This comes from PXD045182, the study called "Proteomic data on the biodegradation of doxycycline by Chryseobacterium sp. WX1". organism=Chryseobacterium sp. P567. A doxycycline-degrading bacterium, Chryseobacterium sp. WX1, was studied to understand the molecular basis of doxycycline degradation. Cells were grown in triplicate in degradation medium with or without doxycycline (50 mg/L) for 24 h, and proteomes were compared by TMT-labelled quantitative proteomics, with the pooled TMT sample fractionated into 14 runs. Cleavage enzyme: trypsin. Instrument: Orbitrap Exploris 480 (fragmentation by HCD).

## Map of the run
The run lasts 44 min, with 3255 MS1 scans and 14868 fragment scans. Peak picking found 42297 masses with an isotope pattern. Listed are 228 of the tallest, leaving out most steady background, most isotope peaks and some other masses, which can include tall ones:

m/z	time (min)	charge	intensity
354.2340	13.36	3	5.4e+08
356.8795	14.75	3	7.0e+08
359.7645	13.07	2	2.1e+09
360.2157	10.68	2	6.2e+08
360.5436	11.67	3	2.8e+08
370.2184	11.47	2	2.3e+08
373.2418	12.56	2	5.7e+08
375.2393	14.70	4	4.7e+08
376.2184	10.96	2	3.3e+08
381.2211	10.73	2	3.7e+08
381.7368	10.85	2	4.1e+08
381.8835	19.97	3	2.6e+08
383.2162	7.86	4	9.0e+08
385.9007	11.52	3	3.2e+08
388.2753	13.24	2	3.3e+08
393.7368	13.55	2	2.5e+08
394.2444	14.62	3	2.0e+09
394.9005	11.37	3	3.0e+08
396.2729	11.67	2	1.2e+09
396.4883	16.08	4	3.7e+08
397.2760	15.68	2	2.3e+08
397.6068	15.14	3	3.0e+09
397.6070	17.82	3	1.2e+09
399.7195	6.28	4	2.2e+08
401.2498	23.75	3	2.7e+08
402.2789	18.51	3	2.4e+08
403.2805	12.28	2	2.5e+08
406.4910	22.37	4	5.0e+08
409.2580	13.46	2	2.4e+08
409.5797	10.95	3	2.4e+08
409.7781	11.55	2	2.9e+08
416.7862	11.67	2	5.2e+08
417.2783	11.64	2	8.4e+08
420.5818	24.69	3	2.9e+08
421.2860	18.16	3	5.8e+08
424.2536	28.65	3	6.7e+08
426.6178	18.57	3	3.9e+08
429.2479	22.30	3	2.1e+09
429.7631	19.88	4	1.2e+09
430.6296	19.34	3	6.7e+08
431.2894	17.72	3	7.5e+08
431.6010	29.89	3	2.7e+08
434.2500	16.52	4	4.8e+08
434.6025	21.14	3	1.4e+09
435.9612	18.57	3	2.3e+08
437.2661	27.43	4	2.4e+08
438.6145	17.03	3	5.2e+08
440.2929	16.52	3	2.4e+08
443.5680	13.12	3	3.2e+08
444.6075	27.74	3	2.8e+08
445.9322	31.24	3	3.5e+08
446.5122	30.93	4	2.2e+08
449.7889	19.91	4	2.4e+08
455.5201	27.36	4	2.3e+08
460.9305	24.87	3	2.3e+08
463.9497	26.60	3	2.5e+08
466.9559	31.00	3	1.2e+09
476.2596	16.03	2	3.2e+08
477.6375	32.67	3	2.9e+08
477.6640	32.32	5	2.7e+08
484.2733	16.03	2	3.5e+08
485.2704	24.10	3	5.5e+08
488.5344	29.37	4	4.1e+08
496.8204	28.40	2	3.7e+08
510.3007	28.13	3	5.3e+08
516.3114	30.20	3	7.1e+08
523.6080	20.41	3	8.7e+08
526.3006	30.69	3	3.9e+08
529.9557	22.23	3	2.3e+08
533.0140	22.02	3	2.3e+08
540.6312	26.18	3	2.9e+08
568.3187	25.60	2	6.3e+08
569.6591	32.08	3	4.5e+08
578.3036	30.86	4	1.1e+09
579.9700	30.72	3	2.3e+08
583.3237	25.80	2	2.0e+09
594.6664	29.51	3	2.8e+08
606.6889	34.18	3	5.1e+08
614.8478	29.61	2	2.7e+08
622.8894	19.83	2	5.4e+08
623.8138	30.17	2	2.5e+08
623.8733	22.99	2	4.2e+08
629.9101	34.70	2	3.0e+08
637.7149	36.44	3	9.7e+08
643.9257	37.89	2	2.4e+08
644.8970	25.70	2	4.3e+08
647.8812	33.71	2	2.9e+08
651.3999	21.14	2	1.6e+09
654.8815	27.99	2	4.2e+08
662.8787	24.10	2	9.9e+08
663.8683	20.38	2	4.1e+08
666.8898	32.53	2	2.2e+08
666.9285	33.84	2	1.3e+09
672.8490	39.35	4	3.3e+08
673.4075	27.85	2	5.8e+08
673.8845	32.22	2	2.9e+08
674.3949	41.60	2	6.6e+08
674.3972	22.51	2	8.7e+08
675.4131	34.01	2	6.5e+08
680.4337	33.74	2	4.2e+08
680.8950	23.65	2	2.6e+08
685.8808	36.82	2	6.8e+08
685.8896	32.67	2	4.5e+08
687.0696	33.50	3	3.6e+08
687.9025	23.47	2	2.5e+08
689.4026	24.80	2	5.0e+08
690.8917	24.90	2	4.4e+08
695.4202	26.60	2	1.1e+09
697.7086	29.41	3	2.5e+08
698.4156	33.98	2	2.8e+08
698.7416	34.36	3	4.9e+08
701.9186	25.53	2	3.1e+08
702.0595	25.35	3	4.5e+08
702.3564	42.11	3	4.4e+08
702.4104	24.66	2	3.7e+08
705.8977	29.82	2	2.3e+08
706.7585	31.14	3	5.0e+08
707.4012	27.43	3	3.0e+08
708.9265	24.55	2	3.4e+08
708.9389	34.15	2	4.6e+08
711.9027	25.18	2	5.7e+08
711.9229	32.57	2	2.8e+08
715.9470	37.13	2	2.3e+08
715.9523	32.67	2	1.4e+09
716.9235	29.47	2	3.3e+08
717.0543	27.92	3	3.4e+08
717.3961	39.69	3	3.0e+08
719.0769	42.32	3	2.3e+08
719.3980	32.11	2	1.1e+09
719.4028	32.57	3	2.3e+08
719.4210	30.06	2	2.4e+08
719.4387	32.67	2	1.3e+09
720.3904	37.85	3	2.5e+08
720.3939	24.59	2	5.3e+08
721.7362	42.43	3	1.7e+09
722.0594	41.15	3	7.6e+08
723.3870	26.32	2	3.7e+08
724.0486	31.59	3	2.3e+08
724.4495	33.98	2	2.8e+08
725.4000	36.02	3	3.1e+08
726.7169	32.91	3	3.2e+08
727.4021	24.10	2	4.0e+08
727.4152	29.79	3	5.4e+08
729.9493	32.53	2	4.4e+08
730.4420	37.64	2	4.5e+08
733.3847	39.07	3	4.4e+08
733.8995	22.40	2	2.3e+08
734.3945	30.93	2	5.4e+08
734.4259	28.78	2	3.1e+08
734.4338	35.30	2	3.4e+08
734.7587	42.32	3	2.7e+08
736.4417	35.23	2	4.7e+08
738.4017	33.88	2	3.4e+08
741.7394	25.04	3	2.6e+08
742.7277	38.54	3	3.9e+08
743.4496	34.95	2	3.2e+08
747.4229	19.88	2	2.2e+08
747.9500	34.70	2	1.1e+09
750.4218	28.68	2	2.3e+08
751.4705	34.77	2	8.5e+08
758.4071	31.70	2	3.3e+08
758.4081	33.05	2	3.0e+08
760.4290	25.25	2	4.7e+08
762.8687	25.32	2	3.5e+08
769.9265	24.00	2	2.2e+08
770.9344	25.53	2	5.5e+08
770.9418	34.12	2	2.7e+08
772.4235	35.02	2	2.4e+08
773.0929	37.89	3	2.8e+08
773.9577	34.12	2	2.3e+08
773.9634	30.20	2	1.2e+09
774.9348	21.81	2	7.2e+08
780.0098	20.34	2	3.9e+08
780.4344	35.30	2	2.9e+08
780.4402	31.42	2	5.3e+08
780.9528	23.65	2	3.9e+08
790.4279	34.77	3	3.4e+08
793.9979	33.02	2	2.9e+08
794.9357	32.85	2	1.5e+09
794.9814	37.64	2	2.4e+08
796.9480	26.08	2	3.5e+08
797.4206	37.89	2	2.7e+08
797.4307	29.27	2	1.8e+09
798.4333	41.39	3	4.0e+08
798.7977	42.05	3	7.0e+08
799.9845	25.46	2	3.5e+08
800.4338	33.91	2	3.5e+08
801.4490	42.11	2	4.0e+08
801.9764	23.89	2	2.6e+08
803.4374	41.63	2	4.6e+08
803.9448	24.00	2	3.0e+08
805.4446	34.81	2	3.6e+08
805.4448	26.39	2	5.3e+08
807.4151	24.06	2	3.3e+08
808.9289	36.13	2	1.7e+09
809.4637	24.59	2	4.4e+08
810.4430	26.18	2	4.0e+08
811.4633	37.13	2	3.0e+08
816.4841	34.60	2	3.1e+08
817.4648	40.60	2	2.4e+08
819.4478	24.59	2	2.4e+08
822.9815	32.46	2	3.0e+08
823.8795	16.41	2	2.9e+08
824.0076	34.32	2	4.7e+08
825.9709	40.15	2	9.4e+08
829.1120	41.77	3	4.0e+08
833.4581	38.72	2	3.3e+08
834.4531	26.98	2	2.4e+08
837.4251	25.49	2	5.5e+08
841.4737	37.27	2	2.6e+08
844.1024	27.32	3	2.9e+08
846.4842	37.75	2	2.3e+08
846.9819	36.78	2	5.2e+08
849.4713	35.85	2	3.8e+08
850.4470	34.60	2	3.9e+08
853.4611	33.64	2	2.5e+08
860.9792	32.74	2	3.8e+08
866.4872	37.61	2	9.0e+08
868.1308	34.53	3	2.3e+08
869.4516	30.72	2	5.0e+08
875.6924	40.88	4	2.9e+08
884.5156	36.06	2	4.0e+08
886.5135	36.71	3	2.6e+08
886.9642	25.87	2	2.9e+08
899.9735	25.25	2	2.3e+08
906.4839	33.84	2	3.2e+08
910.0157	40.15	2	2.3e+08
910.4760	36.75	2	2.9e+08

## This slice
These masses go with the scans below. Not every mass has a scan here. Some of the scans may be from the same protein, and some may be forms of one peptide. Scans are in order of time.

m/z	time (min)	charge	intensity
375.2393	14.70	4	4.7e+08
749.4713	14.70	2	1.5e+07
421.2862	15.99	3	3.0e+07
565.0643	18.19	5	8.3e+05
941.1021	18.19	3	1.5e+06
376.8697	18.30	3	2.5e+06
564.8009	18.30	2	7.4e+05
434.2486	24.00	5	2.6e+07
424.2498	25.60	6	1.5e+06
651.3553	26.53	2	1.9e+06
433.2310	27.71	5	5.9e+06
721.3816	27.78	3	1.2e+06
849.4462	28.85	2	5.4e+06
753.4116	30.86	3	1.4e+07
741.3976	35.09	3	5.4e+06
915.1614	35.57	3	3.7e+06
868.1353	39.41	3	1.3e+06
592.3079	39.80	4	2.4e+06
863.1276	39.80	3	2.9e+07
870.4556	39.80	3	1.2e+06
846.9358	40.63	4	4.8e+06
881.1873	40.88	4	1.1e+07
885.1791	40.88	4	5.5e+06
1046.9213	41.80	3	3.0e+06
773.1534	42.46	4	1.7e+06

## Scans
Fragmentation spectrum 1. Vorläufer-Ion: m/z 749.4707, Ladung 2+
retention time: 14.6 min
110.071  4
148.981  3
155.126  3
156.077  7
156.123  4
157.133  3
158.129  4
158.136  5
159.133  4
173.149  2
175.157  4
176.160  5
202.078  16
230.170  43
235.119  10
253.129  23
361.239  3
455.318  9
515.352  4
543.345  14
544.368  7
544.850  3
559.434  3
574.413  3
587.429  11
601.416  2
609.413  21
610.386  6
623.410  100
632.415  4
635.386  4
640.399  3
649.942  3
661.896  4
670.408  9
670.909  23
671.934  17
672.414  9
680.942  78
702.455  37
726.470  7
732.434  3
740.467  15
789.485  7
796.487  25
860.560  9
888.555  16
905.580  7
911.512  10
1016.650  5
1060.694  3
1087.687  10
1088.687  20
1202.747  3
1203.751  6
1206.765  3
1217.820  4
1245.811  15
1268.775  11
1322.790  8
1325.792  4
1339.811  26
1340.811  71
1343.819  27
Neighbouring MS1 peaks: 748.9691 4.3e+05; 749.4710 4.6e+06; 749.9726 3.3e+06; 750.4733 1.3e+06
Ranked matches:
#1 [TMT6plex]-K[TMT6plex]DSVK[TMT6plex]PH	0.99
Source protein: Elongation factor Tu (tuf, A0A0N0ZV85, Chryseobacterium indologenes)
Peak annotations: 110.071 immonium H, 156.077 y1, 230.170 intact tag, 235.119 y2-H2O, 253.129 y2, 544.368 internal SVK[TMT6plex], 559.434 a1, 587.429 b1, 610.386 y3, 623.410 b5²⁺, 671.934 b6²⁺, 702.455 b2, 740.467 p-H2O²⁺, 789.485 b3, 796.487 y5, 860.560 a4, 888.555 b4, 911.512 y6, 1217.820 a5, 1245.811 b5

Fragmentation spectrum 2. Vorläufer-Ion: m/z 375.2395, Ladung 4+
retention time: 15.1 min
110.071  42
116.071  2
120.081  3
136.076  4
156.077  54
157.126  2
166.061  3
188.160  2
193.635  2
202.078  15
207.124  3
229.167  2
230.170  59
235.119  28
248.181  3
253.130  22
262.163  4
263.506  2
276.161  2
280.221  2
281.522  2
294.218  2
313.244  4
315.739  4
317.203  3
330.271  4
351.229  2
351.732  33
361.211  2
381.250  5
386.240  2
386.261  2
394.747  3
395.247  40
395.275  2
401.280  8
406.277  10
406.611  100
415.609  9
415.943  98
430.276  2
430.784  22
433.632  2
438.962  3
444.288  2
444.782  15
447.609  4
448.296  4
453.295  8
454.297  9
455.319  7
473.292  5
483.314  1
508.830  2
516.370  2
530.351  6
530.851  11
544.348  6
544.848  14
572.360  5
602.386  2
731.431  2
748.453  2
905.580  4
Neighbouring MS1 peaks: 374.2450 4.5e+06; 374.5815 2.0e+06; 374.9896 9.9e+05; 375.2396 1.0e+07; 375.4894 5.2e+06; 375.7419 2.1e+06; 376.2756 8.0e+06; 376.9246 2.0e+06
Ranked matches:
#1 [TMT6plex]-K[TMT6plex]DSVK[TMT6plex]PH	0.98
Source protein: Elongation factor Tu (tuf, A0A0N0ZV85, Chryseobacterium indologenes)
Peak annotations: 110.071 immonium H, 156.077 y1, 230.170 intact tag, 235.119 y2-H2O, 253.130 y2, 294.218 b1²⁺, 351.732 b2²⁺, 386.240 b3-H2O²⁺, 395.247 b3²⁺, 415.943 b5³⁺, 444.782 b4²⁺, 448.296 b6³⁺, 455.319 internal K[TMT6plex]P

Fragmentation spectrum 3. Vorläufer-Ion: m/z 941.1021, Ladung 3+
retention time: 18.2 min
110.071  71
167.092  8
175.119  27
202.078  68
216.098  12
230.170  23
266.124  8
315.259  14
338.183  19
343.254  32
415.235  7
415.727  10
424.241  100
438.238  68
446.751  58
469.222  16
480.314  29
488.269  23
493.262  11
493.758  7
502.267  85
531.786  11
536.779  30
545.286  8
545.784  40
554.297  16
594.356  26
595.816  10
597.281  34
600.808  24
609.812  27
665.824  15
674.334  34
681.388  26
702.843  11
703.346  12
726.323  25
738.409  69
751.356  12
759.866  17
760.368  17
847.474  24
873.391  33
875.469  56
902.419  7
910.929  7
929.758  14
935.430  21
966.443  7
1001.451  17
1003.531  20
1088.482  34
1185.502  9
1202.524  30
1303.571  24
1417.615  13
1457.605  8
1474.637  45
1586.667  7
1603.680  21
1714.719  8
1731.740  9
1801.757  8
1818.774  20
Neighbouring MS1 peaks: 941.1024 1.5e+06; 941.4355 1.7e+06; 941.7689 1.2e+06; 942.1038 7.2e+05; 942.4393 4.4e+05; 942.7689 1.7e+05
Ranked matches:
#1 [TMT6plex]-LHNSGHQSQEGNTNSQFEQMYR	0.99
Source protein: N5-carboxyaminoimidazole ribonucleotide synthase (purK, A0A411DIV0, Chryseobacterium indologenes)
Peak annotations: 110.071 immonium H, 175.119 y1, 216.098 internal QS, 230.170 intact tag, 266.124 internal HQ, 315.259 a1, 338.183 y2, 343.254 b1, 438.238 b6²⁺, 469.222 y3, 480.314 b2, 493.262 b7-H2O²⁺, 493.758 b7-NH3²⁺, 502.267 b7²⁺, 536.779 b8-H2O²⁺, 545.784 b8²⁺, 594.356 b3, 597.281 y4, 600.808 b9-H2O²⁺, 609.812 b9²⁺, 665.824 b10-NH3²⁺, 674.334 b10²⁺, 681.388 b4, 702.843 b11²⁺, 703.346 b11²⁺ M+1, 726.323 y5, 738.409 b5, 751.356 b12-NH3²⁺, 759.866 b12²⁺, 760.368 b12²⁺ M+1, 847.474 a6, 873.391 y6, 875.469 b6, 902.419 b15-NH3²⁺, 910.929 b15²⁺, 935.430 p-NH3³⁺, 966.443 b16-NH3²⁺, 1001.451 y7, 1003.531 b7, 1088.482 y8, 1185.502 y9-NH3, 1202.524 y9, 1303.571 y10, 1417.615 y11, 1457.605 y12-NH3, 1474.637 y12, 1586.667 y13-NH3, 1603.680 y13, 1714.719 y14-NH3, 1731.740 y14, 1801.757 y15-NH3, 1818.774 y15

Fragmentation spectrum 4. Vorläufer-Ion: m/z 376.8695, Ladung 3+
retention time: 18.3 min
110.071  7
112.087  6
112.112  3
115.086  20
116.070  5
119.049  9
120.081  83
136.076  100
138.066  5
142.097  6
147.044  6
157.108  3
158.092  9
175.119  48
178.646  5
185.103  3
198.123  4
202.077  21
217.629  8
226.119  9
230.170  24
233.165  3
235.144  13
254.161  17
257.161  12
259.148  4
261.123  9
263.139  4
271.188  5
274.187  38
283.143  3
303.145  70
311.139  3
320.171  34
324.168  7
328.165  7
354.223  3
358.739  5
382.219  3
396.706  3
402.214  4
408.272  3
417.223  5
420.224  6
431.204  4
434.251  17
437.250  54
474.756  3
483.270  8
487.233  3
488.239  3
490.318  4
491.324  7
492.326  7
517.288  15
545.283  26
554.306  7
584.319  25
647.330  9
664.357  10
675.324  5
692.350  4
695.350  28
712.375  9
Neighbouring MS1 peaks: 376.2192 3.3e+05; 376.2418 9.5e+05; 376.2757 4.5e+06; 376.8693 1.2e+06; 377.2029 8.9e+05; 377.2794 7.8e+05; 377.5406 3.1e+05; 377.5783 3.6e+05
Ranked matches:
#1 YRPQFYVR	0.99
Source protein: Elongation factor Tu (tuf, A0A0N0ZV85, Chryseobacterium indologenes)
Peak annotations: 112.087 immonium R-NH3, 120.081 immonium F, 136.076 immonium Y, 157.108 y1-H2O, 158.092 y1-NH3, 175.119 y1, 198.123 internal PQ-CO, 226.119 internal PQ, 235.144 internal YV-CO, 254.161 internal RP, 257.161 y2-NH3, 263.139 internal YV, 274.187 y2, 283.143 internal FY-CO, 303.145 b2-NH3, 311.139 internal FY, 320.171 b2, 382.219 internal RPQ, 396.706 y6-NH3²⁺, 417.223 b3, 420.224 y3-NH3, 437.250 y3, 474.756 y7-NH3²⁺, 483.270 y7²⁺, 517.288 a4, 545.283 b4, 584.319 y4, 664.357 a5, 675.324 b5-NH3, 692.350 b5, 695.350 y5-NH3, 712.375 y5

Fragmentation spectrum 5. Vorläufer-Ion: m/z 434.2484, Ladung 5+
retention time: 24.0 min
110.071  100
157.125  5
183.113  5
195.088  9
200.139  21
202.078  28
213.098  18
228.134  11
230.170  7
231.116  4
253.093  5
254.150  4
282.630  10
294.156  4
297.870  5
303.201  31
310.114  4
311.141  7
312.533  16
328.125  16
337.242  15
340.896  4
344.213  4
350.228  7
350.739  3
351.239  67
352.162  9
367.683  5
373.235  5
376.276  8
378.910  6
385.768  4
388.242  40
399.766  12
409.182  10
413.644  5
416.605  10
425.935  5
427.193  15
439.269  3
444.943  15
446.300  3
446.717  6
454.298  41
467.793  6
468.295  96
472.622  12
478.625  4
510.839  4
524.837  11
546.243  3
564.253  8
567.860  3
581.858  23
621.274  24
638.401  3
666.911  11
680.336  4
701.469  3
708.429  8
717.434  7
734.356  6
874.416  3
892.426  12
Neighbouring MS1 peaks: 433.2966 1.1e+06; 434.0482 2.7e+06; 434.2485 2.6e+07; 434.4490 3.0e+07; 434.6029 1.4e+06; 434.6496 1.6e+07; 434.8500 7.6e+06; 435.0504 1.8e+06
Ranked matches:
#1 [TMT6plex]-NK[TMT6plex]PHLNIGTIGHVDHG	0.99
Source protein: Elongation factor Tu (tuf, A0A0N0ZV85, Chryseobacterium indologenes)
Peak annotations: 110.071 immonium H, 195.088 y2-H2O, 200.139 internal LN-CO, 213.098 y2, 228.134 internal LN, 230.170 intact tag, 253.093 internal DH, 282.630 y5²⁺, 294.156 y14⁵⁺, 310.114 y3-H2O, 311.141 y6²⁺, 312.533 b4³⁺, 328.125 y3, 344.213 b1, 350.228 b5³⁺, 351.239 b2²⁺, 352.162 internal HVD, 367.683 y7²⁺, 388.242 b6³⁺, 399.766 b3²⁺, 409.182 y4-H2O, 425.935 b7³⁺, 427.193 y4, 444.943 b8³⁺, 446.717 y9²⁺, 468.295 b4²⁺, 478.625 b9³⁺, 524.837 b5²⁺, 546.243 y5-H2O, 564.253 y5, 581.858 b6²⁺, 621.274 y6, 638.401 b7²⁺, 666.911 b8²⁺, 701.469 b2, 708.429 b9-H2O²⁺, 717.434 b9²⁺, 734.356 y7, 874.416 y9-H2O, 892.426 y9

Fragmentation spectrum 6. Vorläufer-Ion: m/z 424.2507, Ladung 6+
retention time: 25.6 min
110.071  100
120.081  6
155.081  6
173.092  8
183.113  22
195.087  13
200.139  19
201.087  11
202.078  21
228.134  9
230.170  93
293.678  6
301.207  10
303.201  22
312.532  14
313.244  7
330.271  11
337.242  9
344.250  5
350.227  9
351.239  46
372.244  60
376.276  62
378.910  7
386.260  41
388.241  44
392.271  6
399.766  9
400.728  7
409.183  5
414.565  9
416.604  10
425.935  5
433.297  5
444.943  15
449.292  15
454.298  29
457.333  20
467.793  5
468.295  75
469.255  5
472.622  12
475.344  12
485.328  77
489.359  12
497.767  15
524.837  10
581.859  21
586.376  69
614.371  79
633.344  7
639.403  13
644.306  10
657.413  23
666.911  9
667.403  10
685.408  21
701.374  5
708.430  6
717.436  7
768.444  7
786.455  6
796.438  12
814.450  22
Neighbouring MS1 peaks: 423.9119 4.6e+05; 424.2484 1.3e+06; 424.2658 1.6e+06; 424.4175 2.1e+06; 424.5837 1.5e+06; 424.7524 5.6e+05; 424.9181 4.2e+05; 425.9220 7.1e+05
Against scan 5, this peptide measures about 373.25 Da heavier. Shared peaks include that scan's b5²⁺, b5³⁺, b6²⁺, b6³⁺, b7³⁺, b8²⁺, b8³⁺ and b9²⁺. Moved by the same mass, divided by the ion's charge: that scan's y3 to 701.374 (y4 here), y5²⁺ to 469.255 (y6²⁺ here), y6²⁺ to 497.767 (y7²⁺ here), y9²⁺ to 633.344 (y10²⁺ here).
Ranked matches:
#1 [TMT6plex]-NK[TMT6plex]PHLNIGTIGHVDH[Oxidation]GK[TMT6plex]	0.65
Source protein: Elongation factor Tu (tuf, A0A0N0ZV85, Chryseobacterium indologenes), if the peptide is right
Peak annotations: 110.071 immonium H, 230.170 intact tag, 293.678 y3²⁺, 312.532 b4³⁺, 350.227 b5³⁺, 351.239 b2²⁺, 376.276 y1, 388.241 b6³⁺, 399.766 b3²⁺, 400.728 y5²⁺, 409.183 internal GHVD, 425.935 b7³⁺, 433.297 y2, 444.943 b8³⁺, 468.295 b4²⁺, 469.255 y6²⁺, 497.767 y7²⁺, 524.837 b5²⁺, 581.859 b6²⁺, 633.344 y10²⁺, 666.911 b8²⁺, 701.374 y4, 708.430 b9-H2O²⁺, 717.436 b9²⁺

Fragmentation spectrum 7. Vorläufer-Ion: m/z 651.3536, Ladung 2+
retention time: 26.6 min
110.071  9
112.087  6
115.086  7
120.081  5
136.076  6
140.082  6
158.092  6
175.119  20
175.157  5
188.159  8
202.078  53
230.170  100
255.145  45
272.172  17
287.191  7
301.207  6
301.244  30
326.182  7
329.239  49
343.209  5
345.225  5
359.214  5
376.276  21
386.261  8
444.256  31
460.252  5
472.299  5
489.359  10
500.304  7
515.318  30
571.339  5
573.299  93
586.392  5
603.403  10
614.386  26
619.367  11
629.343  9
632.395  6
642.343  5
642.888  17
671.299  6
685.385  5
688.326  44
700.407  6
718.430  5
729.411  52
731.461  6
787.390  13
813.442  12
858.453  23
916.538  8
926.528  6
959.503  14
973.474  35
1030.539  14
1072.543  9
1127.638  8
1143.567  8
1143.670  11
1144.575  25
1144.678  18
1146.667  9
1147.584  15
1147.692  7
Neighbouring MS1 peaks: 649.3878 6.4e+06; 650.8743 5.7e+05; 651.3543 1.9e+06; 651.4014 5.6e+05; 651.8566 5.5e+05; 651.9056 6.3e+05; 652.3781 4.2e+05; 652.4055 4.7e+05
Ranked matches:
#1 [TMT6plex]-VWVN[Deamidated]ETAPR	0.99
Source protein: N5-carboxyaminoimidazole ribonucleotide synthase (purK, A0A411DIV0, Chryseobacterium indologenes)
Peak annotations: 112.087 immonium R-NH3, 158.092 y1-NH3, 175.119 y1, 230.170 intact tag, 255.145 y2-NH3, 272.172 y2, 301.244 a1, 326.182 y3-NH3, 329.239 b1, 343.209 y3, 444.256 y4, 515.318 b2, 573.299 y5, 586.392 a3, 614.386 b3, 671.299 y6-NH3, 688.326 y6, 729.411 b4, 787.390 y7, 858.453 b5, 959.503 b6, 973.474 y8, 1030.539 b7

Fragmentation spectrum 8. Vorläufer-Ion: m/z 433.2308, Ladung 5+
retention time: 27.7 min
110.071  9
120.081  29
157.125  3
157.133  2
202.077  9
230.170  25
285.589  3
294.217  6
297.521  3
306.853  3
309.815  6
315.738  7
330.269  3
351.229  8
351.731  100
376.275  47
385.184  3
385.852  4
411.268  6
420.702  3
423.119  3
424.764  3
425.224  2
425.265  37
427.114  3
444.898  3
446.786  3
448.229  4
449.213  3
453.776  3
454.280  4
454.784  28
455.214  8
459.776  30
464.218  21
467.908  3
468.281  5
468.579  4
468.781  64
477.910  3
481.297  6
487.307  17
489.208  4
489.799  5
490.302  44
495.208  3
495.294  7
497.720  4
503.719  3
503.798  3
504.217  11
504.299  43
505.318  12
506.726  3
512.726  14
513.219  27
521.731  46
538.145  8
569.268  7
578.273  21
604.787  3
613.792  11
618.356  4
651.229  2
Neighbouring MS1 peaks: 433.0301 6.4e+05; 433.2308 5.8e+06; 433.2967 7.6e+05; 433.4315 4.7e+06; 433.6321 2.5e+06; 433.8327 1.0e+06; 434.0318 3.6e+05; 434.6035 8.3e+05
Ranked matches:
#1 [TMT6plex]-K[TMT6plex]DFSAIDSAPEEK[TMT6plex], carrying a calcium ion in place of two protons (+37.947 Da) at an undetermined site	0.90
Source protein: a variant or close relative of Elongation factor Tu (tuf, A0A0N0ZV85, Chryseobacterium indologenes)
Peak annotations: 120.081 immonium F, 230.170 intact tag, 294.217 b1²⁺, 351.731 b2²⁺, 376.275 y1, 385.184 y4²⁺, 420.702 y5²⁺, 423.119 internal SAPE[Cation:Ca], 425.265 b3²⁺, 455.214 y6-H2O²⁺, 459.776 b4-H2O²⁺, 464.218 y6²⁺, 468.781 b4²⁺, 487.307 y2-H2O, 495.294 b5-H2O²⁺, 504.299 b5²⁺, 505.318 y2, 512.726 y7-H2O²⁺, 513.219 y7-NH3²⁺, 521.731 y7²⁺, 569.268 y8-H2O²⁺, 578.273 y8²⁺, 604.787 y9-H2O²⁺, 613.792 y9²⁺, 618.356 b7²⁺

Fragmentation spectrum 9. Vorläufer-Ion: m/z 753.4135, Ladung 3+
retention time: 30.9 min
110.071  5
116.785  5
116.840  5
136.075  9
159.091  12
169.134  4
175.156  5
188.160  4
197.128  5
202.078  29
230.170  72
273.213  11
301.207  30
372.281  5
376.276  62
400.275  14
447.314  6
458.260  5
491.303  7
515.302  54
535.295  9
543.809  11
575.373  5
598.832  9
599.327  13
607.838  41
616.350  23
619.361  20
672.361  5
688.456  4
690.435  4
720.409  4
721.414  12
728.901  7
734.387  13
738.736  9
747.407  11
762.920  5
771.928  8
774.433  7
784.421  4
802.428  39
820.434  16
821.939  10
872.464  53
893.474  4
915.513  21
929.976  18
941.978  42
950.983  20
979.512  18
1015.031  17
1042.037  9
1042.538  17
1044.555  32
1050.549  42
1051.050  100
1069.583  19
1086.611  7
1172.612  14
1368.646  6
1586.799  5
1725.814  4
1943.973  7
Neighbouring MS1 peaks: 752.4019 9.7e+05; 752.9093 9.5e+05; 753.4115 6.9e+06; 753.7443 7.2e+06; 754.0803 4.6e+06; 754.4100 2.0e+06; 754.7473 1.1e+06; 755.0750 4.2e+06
Ranked matches:
#1 [TMT6plex]-AVDTWIEQPVRDQDK[TMT6plex]	0.99
Source protein: Elongation factor Tu (tuf, A0A0N0ZV85, Chryseobacterium indologenes)
Peak annotations: 159.091 immonium W, 169.134 internal PV-CO, 197.128 internal PV, 230.170 intact tag, 273.213 a1, 301.207 b1, 372.281 a2, 376.276 y1, 400.275 b2, 491.303 y2, 515.302 b3, 535.295 y7-NH3²⁺, 543.809 y7²⁺, 598.832 y8-H2O²⁺, 599.327 y8-NH3²⁺, 607.838 y8²⁺, 616.350 b4, 619.361 y3, 672.361 y9²⁺, 728.901 y10²⁺, 734.387 y4, 747.407 p-H2O³⁺, 762.920 b11²⁺, 774.433 a5, 784.421 b5-H2O, 802.428 b5, 820.434 b12²⁺, 821.939 y11²⁺, 872.464 y12²⁺, 915.513 b6, 929.976 y13²⁺, 941.978 b14²⁺, 979.512 y14²⁺, 1044.555 b7, 1069.583 y7-NH3, 1086.611 y7, 1172.612 b8

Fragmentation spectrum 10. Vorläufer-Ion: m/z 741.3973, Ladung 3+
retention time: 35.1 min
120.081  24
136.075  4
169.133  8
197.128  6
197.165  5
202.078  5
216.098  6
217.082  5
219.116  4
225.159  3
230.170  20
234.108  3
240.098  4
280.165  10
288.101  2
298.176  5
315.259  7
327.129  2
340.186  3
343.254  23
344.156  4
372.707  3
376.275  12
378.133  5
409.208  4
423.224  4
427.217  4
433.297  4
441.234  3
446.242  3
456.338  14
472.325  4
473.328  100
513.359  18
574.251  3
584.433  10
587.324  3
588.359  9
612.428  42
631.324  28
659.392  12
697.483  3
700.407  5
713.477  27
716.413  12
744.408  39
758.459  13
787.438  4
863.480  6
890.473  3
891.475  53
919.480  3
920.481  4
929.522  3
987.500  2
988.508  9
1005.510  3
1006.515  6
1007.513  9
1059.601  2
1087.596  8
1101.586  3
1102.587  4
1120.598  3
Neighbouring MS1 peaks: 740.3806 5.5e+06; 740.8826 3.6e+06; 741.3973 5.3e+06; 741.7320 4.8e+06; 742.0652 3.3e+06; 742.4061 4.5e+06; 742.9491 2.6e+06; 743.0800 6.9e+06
Ranked matches:
#1 [TMT6plex]-GETNIFPVTEM[Oxidation]VADPK[TMT6plex]	0.99
Source protein: N5-carboxyaminoimidazole ribonucleotide synthase (purK, A0A411DIV0, Chryseobacterium indologenes)
Peak annotations: 120.081 immonium F, 169.133 internal PV-CO, 197.128 internal PV, 216.098 internal TN, 230.170 intact tag, 280.165 internal PVT-H2O, 298.176 internal PVT, 376.275 y1, 378.133 internal TEM[Oxidation], 427.217 internal PVTE, 473.328 y2, 574.251 internal PVTEM[Oxidation], 588.359 y3, 631.324 b4, 659.392 y4, 716.413 a5, 744.408 b5, 758.459 y5, 863.480 a6, 891.475 b6, 1059.601 a8, 1087.596 b8

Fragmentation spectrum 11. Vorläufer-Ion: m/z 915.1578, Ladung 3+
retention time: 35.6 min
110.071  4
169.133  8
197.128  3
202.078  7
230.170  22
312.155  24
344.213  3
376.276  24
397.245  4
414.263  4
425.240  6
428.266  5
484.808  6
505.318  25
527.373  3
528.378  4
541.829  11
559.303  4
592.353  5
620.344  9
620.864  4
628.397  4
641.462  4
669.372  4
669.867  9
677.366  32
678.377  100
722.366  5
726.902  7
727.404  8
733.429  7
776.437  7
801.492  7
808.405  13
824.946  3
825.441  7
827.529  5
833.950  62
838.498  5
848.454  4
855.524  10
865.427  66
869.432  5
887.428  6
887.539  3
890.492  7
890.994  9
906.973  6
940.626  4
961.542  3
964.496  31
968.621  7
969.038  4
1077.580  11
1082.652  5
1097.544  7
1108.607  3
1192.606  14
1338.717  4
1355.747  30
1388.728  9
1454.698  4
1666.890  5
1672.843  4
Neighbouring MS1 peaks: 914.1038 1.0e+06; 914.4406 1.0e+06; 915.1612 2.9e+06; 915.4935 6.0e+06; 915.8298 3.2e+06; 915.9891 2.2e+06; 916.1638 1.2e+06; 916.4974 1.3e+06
Ranked matches:
#1 [TMT6plex]-RIEAGVINTGDPVDIVGMGDEK[TMT6plex]	0.99
Source protein: Elongation factor Tu (tuf, A0A0N0ZV85, Chryseobacterium indologenes)
Peak annotations: 169.133 internal PV-CO, 197.128 internal PV, 230.170 intact tag, 312.155 internal DPV, 376.276 y1, 425.240 internal PVDI, 428.266 b6²⁺, 484.808 b7²⁺, 505.318 y2, 541.829 b8²⁺, 592.353 b9²⁺, 620.344 y3, 620.864 b10²⁺, 628.397 b3, 669.372 b11-H2O²⁺, 669.867 b11-NH3²⁺, 677.366 y4, 678.377 b11²⁺, 726.902 b12²⁺, 727.404 b12²⁺ M+1, 776.437 b13²⁺, 808.405 y5, 824.946 b14-H2O²⁺, 825.441 b14-NH3²⁺, 827.529 a6, 833.950 b14²⁺, 838.498 b6-NH3, 855.524 b6, 865.427 y6, 890.492 b15²⁺, 890.994 b15²⁺ M+1, 964.496 y7, 1077.580 y8, 1082.652 b8, 1192.606 y9, 1338.717 b11-NH3, 1355.747 b11, 1388.728 y11, 1666.890 b14

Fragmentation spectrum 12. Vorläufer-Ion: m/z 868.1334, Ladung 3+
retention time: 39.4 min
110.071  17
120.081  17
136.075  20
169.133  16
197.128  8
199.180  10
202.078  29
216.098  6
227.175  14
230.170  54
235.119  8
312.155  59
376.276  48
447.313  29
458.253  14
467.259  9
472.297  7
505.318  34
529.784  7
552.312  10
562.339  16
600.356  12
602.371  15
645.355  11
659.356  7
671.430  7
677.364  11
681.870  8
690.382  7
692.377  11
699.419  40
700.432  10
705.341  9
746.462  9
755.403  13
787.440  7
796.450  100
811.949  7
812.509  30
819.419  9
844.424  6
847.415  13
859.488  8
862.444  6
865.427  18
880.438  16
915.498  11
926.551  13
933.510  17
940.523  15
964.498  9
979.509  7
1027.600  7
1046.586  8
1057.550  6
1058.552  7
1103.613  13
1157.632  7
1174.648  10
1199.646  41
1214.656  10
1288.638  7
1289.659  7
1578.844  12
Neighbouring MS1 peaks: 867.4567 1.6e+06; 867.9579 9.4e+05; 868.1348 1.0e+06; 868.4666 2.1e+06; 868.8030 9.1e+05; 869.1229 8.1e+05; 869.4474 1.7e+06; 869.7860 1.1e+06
Ranked matches:
#1 [TMT6plex]-IEAGIINTGDPVDIVGMGDEK[TMT6plex] via the M+1 peak	0.85
Source protein: a variant or close relative of Elongation factor Tu (tuf, A0A0N0ZV85, Chryseobacterium indologenes)
Peak annotations: 230.170 intact tag, 376.276 y1, 472.297 b2, 505.318 y2, 600.356 b4, 659.356 y4-H2O, 677.364 y4, 847.415 y6-H2O, 865.427 y6, 964.498 y7

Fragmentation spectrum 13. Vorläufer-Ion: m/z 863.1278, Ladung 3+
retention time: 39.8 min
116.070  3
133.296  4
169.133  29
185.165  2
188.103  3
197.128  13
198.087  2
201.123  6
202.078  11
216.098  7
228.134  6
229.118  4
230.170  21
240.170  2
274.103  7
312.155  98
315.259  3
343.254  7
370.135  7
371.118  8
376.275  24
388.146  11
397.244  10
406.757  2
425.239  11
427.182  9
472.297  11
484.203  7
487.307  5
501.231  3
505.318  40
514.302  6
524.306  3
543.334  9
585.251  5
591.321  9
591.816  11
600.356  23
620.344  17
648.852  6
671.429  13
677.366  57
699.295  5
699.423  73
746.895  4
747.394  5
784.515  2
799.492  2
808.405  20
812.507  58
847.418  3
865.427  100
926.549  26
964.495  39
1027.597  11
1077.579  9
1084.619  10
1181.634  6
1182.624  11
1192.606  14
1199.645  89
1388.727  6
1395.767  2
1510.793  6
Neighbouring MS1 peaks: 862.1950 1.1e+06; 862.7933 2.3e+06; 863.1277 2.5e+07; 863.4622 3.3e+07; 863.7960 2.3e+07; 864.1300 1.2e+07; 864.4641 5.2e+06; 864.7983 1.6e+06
Compared with scan 11, the neutral mass is about 156.09 Da lighter. Recurring here: scan 11's y3, y4, y5, y6, y7, y8, y9 and y11. Moved by the same mass: that scan's b3 to 472.297 (b2 here), b6 to 699.423 (b5 here), b8 to 926.549 (b7 here), b11 to 1199.645 (b10 here), b14 to 1510.793 (b13 here).
Ranked matches:
#1 [TMT6plex]-IEAGVINTGDPVDIVGMGDEK[TMT6plex]	0.99
Source protein: Elongation factor Tu (tuf, A0A0N0ZV85, Chryseobacterium indologenes)
Peak annotations: 169.133 internal PV-CO, 188.103 internal NT-CO, 197.128 internal PV, 198.087 internal NT-H2O, 201.123 internal DI-CO, 216.098 internal NT, 228.134 internal IN, 229.118 internal DI, 230.170 intact tag, 274.103 internal TGD, 312.155 internal DPV, 315.259 a1, 343.254 b1, 376.275 y1, 388.146 internal NTGD, 425.239 internal PVDI, 427.182 internal DPVD, 472.297 b2, 487.307 y2-H2O, 505.318 y2, 524.306 internal PVDIV, 543.334 b3, 600.356 b4, 620.344 y3, 671.429 a5, 677.366 y4, 699.423 b5, 784.515 a6, 808.405 y5, 812.507 b6, 847.418 y6-H2O, 865.427 y6, 926.549 b7, 964.495 y7, 1027.597 b8, 1077.579 y8, 1084.619 b9, 1181.634 b10-H2O, 1182.624 b10-NH3, 1192.606 y9, 1199.645 b10, 1388.727 y11, 1395.767 b12, 1510.793 b13

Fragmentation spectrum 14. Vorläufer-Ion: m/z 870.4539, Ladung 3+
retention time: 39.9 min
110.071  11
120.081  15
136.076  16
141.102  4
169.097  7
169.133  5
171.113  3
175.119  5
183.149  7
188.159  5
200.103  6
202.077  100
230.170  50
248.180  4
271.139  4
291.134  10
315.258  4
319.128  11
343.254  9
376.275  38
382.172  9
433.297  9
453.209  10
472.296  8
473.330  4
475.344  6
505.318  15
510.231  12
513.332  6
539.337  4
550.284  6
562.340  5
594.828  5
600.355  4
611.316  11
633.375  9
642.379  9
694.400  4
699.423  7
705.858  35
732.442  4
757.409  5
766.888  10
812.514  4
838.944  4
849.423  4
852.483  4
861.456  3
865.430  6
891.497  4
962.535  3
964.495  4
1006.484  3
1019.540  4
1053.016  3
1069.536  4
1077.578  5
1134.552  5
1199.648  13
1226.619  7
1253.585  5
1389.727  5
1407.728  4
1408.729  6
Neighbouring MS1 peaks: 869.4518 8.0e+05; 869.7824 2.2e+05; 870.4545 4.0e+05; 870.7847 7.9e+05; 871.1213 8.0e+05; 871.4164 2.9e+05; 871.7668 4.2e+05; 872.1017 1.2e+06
Against scan 13, the neutral mass is about 21.98 Da heavier. Shared peaks include scan 13's b5, b6, b10, y1, y2, y6, y7 and y8.
Ranked matches:
#1 [TMT6plex]-IEAGVINTGDPVDIVGMGDEK[TMT6plex] and a sodium ion in place of a proton (+21.982 Da), position not fixed by the fragments	0.90
Source protein: Elongation factor Tu (tuf, A0A0N0ZV85, Chryseobacterium indologenes)
Peak annotations: 230.170 intact tag, 315.258 a1, 343.254 b1, 376.275 y1, 472.296 b2, 505.318 y2, 600.355 b4, 699.423 b5, 705.858 y11²⁺, 812.514 b6, 865.430 y6, 964.495 y7, 1069.536 y19²⁺, 1077.578 y8, 1199.648 b10

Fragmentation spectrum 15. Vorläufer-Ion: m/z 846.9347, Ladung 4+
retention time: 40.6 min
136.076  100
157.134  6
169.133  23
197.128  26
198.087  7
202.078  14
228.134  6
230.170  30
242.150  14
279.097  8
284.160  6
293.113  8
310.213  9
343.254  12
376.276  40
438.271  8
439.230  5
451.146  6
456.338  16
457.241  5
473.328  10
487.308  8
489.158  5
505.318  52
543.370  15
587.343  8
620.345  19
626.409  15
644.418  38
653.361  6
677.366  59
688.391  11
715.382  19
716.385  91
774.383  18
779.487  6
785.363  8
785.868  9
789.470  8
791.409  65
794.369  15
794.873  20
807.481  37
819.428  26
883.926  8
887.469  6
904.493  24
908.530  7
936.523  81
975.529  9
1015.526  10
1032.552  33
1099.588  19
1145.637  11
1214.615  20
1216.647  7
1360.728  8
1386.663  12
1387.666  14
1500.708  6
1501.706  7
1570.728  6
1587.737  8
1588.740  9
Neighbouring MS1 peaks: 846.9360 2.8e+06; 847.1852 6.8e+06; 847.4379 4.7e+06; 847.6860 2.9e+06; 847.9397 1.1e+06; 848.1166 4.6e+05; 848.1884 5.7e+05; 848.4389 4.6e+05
Ranked matches:
#1 [TMT6plex]-LLSTYEYDGDNSPVIQGSALGALNGDEK[TMT6plex]	0.99
Source protein: Elongation factor Tu (tuf, A0A0N0ZV85, Chryseobacterium indologenes)
Peak annotations: 136.076 immonium Y, 169.133 internal PV-CO, 197.128 internal PV, 228.134 internal LN, 230.170 intact tag, 242.150 internal IQ, 279.097 internal YD, 284.160 internal SPV, 293.113 internal YE, 310.213 internal PVI, 343.254 b1, 376.276 y1, 438.271 internal PVIQ, 451.146 internal YDGD, 456.338 b2, 487.308 y2-H2O, 505.318 y2, 543.370 b3, 620.345 y3, 626.409 b4-H2O, 644.418 b4, 677.366 y4, 774.383 y5-NH3, 779.487 a5, 789.470 b5-H2O, 791.409 y5, 807.481 b5, 887.469 y6-NH3, 904.493 y6, 908.530 a6, 936.523 b6, 975.529 y7, 1015.526 y8-NH3, 1032.552 y8, 1099.588 b7, 1145.637 y9, 1214.615 b8, 1360.728 y12, 1386.663 b10, 1387.666 b10 M+1, 1500.708 b11, 1501.706 b11 M+1, 1587.737 b12, 1588.740 b12 M+1

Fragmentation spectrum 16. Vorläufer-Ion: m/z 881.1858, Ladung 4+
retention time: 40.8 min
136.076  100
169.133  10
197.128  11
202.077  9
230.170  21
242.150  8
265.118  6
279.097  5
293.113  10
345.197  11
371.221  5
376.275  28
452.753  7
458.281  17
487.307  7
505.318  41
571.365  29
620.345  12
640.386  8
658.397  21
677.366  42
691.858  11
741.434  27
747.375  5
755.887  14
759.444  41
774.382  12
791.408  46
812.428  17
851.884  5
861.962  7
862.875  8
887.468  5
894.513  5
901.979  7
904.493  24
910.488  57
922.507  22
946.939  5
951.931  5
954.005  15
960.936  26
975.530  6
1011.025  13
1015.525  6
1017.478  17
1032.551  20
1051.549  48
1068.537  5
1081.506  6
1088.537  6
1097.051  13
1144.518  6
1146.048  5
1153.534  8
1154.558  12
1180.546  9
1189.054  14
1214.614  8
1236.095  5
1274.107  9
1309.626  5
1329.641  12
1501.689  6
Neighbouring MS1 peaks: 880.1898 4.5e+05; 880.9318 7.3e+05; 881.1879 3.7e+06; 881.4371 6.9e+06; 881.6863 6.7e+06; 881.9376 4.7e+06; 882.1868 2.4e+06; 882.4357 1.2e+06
Ranked matches: unknown

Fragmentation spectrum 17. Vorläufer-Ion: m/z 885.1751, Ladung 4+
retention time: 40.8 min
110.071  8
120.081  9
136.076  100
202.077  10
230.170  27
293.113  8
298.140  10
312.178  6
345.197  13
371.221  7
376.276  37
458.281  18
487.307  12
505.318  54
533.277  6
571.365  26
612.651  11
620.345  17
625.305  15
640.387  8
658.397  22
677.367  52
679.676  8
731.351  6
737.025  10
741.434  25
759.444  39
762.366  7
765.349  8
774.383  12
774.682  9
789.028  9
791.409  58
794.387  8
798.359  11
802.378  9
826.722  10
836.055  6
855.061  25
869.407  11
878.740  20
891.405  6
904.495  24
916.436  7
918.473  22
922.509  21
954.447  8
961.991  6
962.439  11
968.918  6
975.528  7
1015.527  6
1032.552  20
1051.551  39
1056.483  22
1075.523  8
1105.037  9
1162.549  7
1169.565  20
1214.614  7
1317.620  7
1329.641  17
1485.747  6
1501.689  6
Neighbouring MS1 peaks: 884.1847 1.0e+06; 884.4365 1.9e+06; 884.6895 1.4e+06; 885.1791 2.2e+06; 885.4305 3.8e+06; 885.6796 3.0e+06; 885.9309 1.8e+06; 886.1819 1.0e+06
Ranked matches: unknown

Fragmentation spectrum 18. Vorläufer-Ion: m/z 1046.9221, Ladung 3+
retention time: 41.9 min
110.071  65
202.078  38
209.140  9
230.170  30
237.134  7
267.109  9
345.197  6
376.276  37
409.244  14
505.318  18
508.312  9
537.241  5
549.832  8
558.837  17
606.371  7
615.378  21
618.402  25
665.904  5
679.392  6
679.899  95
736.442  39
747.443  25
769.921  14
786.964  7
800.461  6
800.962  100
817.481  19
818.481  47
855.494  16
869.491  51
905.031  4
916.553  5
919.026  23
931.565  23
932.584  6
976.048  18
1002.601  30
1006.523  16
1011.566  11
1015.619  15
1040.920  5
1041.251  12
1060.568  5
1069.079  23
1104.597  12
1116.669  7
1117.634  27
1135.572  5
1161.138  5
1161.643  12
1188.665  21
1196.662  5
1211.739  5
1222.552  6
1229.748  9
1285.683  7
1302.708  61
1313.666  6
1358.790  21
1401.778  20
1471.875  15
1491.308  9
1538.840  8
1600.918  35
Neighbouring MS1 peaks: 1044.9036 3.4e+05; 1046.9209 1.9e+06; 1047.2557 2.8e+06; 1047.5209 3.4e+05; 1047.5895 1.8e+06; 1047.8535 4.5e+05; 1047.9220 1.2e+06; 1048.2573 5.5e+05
Ranked matches:
#1 [TMT6plex]-DK[TMT6plex]DVVTIEIEHVNADALAELEK[TMT6plex]	0.99
Source protein: N5-carboxyaminoimidazole ribonucleotide synthase (purK, A0A411DIV0, Chryseobacterium indologenes)
Peak annotations: 110.071 immonium H, 209.140 internal HV-CO, 230.170 intact tag, 237.134 internal HV, 267.109 internal EH, 345.197 b1, 376.276 y1, 409.244 b3²⁺, 505.318 y2, 508.312 b5²⁺, 549.832 b6-H2O²⁺, 558.837 b6²⁺, 606.371 b7-H2O²⁺, 615.378 b7²⁺, 618.402 y3, 679.899 b8²⁺, 736.442 b9²⁺, 747.443 y4, 769.921 y12²⁺, 800.461 b3-NH3, 800.962 b10²⁺, 817.481 b3, 818.481 y5, 869.491 b11²⁺, 916.553 b4, 919.026 b12²⁺, 931.565 y6, 976.048 b13²⁺, 1002.601 y7, 1011.566 b14²⁺, 1015.619 b5, 1040.920 p-H2O³⁺, 1041.251 p-NH3³⁺, 1060.568 b15-NH3²⁺, 1069.079 b15²⁺, 1104.597 b16²⁺, 1116.669 b6, 1117.634 y8, 1161.138 b17²⁺, 1161.643 y19²⁺, 1188.665 y9, 1196.662 b18²⁺, 1211.739 b7-H2O, 1229.748 b7, 1285.683 y10-NH3, 1302.708 y10, 1358.790 b8, 1401.778 y11, 1471.875 b9, 1538.840 y12, 1600.918 b10

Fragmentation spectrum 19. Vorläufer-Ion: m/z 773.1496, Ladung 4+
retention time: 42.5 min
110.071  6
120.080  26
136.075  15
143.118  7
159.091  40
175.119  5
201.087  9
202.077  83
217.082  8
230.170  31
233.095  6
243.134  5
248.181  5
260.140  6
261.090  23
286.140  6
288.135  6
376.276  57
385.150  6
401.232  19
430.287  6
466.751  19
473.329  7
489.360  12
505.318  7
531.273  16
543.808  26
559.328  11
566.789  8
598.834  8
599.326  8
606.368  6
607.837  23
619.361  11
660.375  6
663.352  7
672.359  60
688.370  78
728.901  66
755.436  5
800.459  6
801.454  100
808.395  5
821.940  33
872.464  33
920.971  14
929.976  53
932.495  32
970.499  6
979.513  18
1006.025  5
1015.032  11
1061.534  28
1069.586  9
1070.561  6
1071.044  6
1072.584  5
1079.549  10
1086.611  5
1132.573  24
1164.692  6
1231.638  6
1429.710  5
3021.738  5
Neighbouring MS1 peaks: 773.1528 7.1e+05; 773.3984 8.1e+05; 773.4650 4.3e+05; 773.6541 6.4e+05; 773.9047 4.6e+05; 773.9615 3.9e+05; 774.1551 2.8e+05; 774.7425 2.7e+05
Ranked matches: unidentified

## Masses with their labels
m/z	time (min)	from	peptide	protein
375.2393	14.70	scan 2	[TMT6plex]-K[TMT6plex]DSVK[TMT6plex]PH	tuf
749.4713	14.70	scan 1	[TMT6plex]-K[TMT6plex]DSVK[TMT6plex]PH	tuf
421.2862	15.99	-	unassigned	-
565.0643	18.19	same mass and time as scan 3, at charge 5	[TMT6plex]-LHNSGHQSQEGNTNSQFEQMYR	purK
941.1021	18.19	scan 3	[TMT6plex]-LHNSGHQSQEGNTNSQFEQMYR	purK
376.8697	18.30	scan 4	YRPQFYVR	tuf
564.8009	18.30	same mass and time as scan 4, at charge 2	YRPQFYVR	tuf
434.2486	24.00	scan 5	[TMT6plex]-NK[TMT6plex]PHLNIGTIGHVDHG	tuf
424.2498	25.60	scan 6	[TMT6plex]-NK[TMT6plex]PHLNIGTIGHVDH[Oxidation]GK[TMT6plex] (uncertain)	tuf, if the peptide is right
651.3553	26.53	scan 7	[TMT6plex]-VWVN[Deamidated]ETAPR	purK
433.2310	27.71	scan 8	[TMT6plex]-K[TMT6plex]DFSAIDSAPEEK[TMT6plex] + a calcium ion in place of two protons (+37.947 Da) (site open)	a variant or close relative of tuf
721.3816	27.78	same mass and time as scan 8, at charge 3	[TMT6plex]-K[TMT6plex]DFSAIDSAPEEK[TMT6plex] with a calcium ion in place of two protons (+37.947 Da) (unlocalised)	a variant or close relative of tuf
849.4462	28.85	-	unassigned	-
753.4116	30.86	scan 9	[TMT6plex]-AVDTWIEQPVRDQDK[TMT6plex]	tuf
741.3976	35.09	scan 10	[TMT6plex]-GETNIFPVTEM[Oxidation]VADPK[TMT6plex]	purK
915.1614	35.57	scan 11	[TMT6plex]-RIEAGVINTGDPVDIVGMGDEK[TMT6plex]	tuf
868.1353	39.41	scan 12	[TMT6plex]-IEAGIINTGDPVDIVGMGDEK[TMT6plex] via the M+1 peak	a variant or close relative of tuf
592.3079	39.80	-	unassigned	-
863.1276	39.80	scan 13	[TMT6plex]-IEAGVINTGDPVDIVGMGDEK[TMT6plex]	tuf
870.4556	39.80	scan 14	[TMT6plex]-IEAGVINTGDPVDIVGMGDEK[TMT6plex], carrying a sodium ion in place of a proton (+21.982 Da) at an undetermined site	tuf
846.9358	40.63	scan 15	[TMT6plex]-LLSTYEYDGDNSPVIQGSALGALNGDEK[TMT6plex]	tuf
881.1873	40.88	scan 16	unassigned	-
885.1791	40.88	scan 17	unassigned	-
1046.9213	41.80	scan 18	[TMT6plex]-DK[TMT6plex]DVVTIEIEHVNADALAELEK[TMT6plex]	purK
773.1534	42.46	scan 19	unassigned	-

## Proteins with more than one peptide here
- Scans 1, 2, 4, 5, 8, 9, 11, 12, 13, 14 and 15: 9 peptides of Elongation factor Tu (tuf, A0A0N0ZV85, Chryseobacterium indologenes) or of its close relatives. Scan 6 may belong here too.
- Scans 3, 7, 10 and 18: 4 peptides of N5-carboxyaminoimidazole ribonucleotide synthase (purK, A0A411DIV0, Chryseobacterium indologenes). These scans cover residues 60-81, 185-200 and 250-280 of its 370 residues.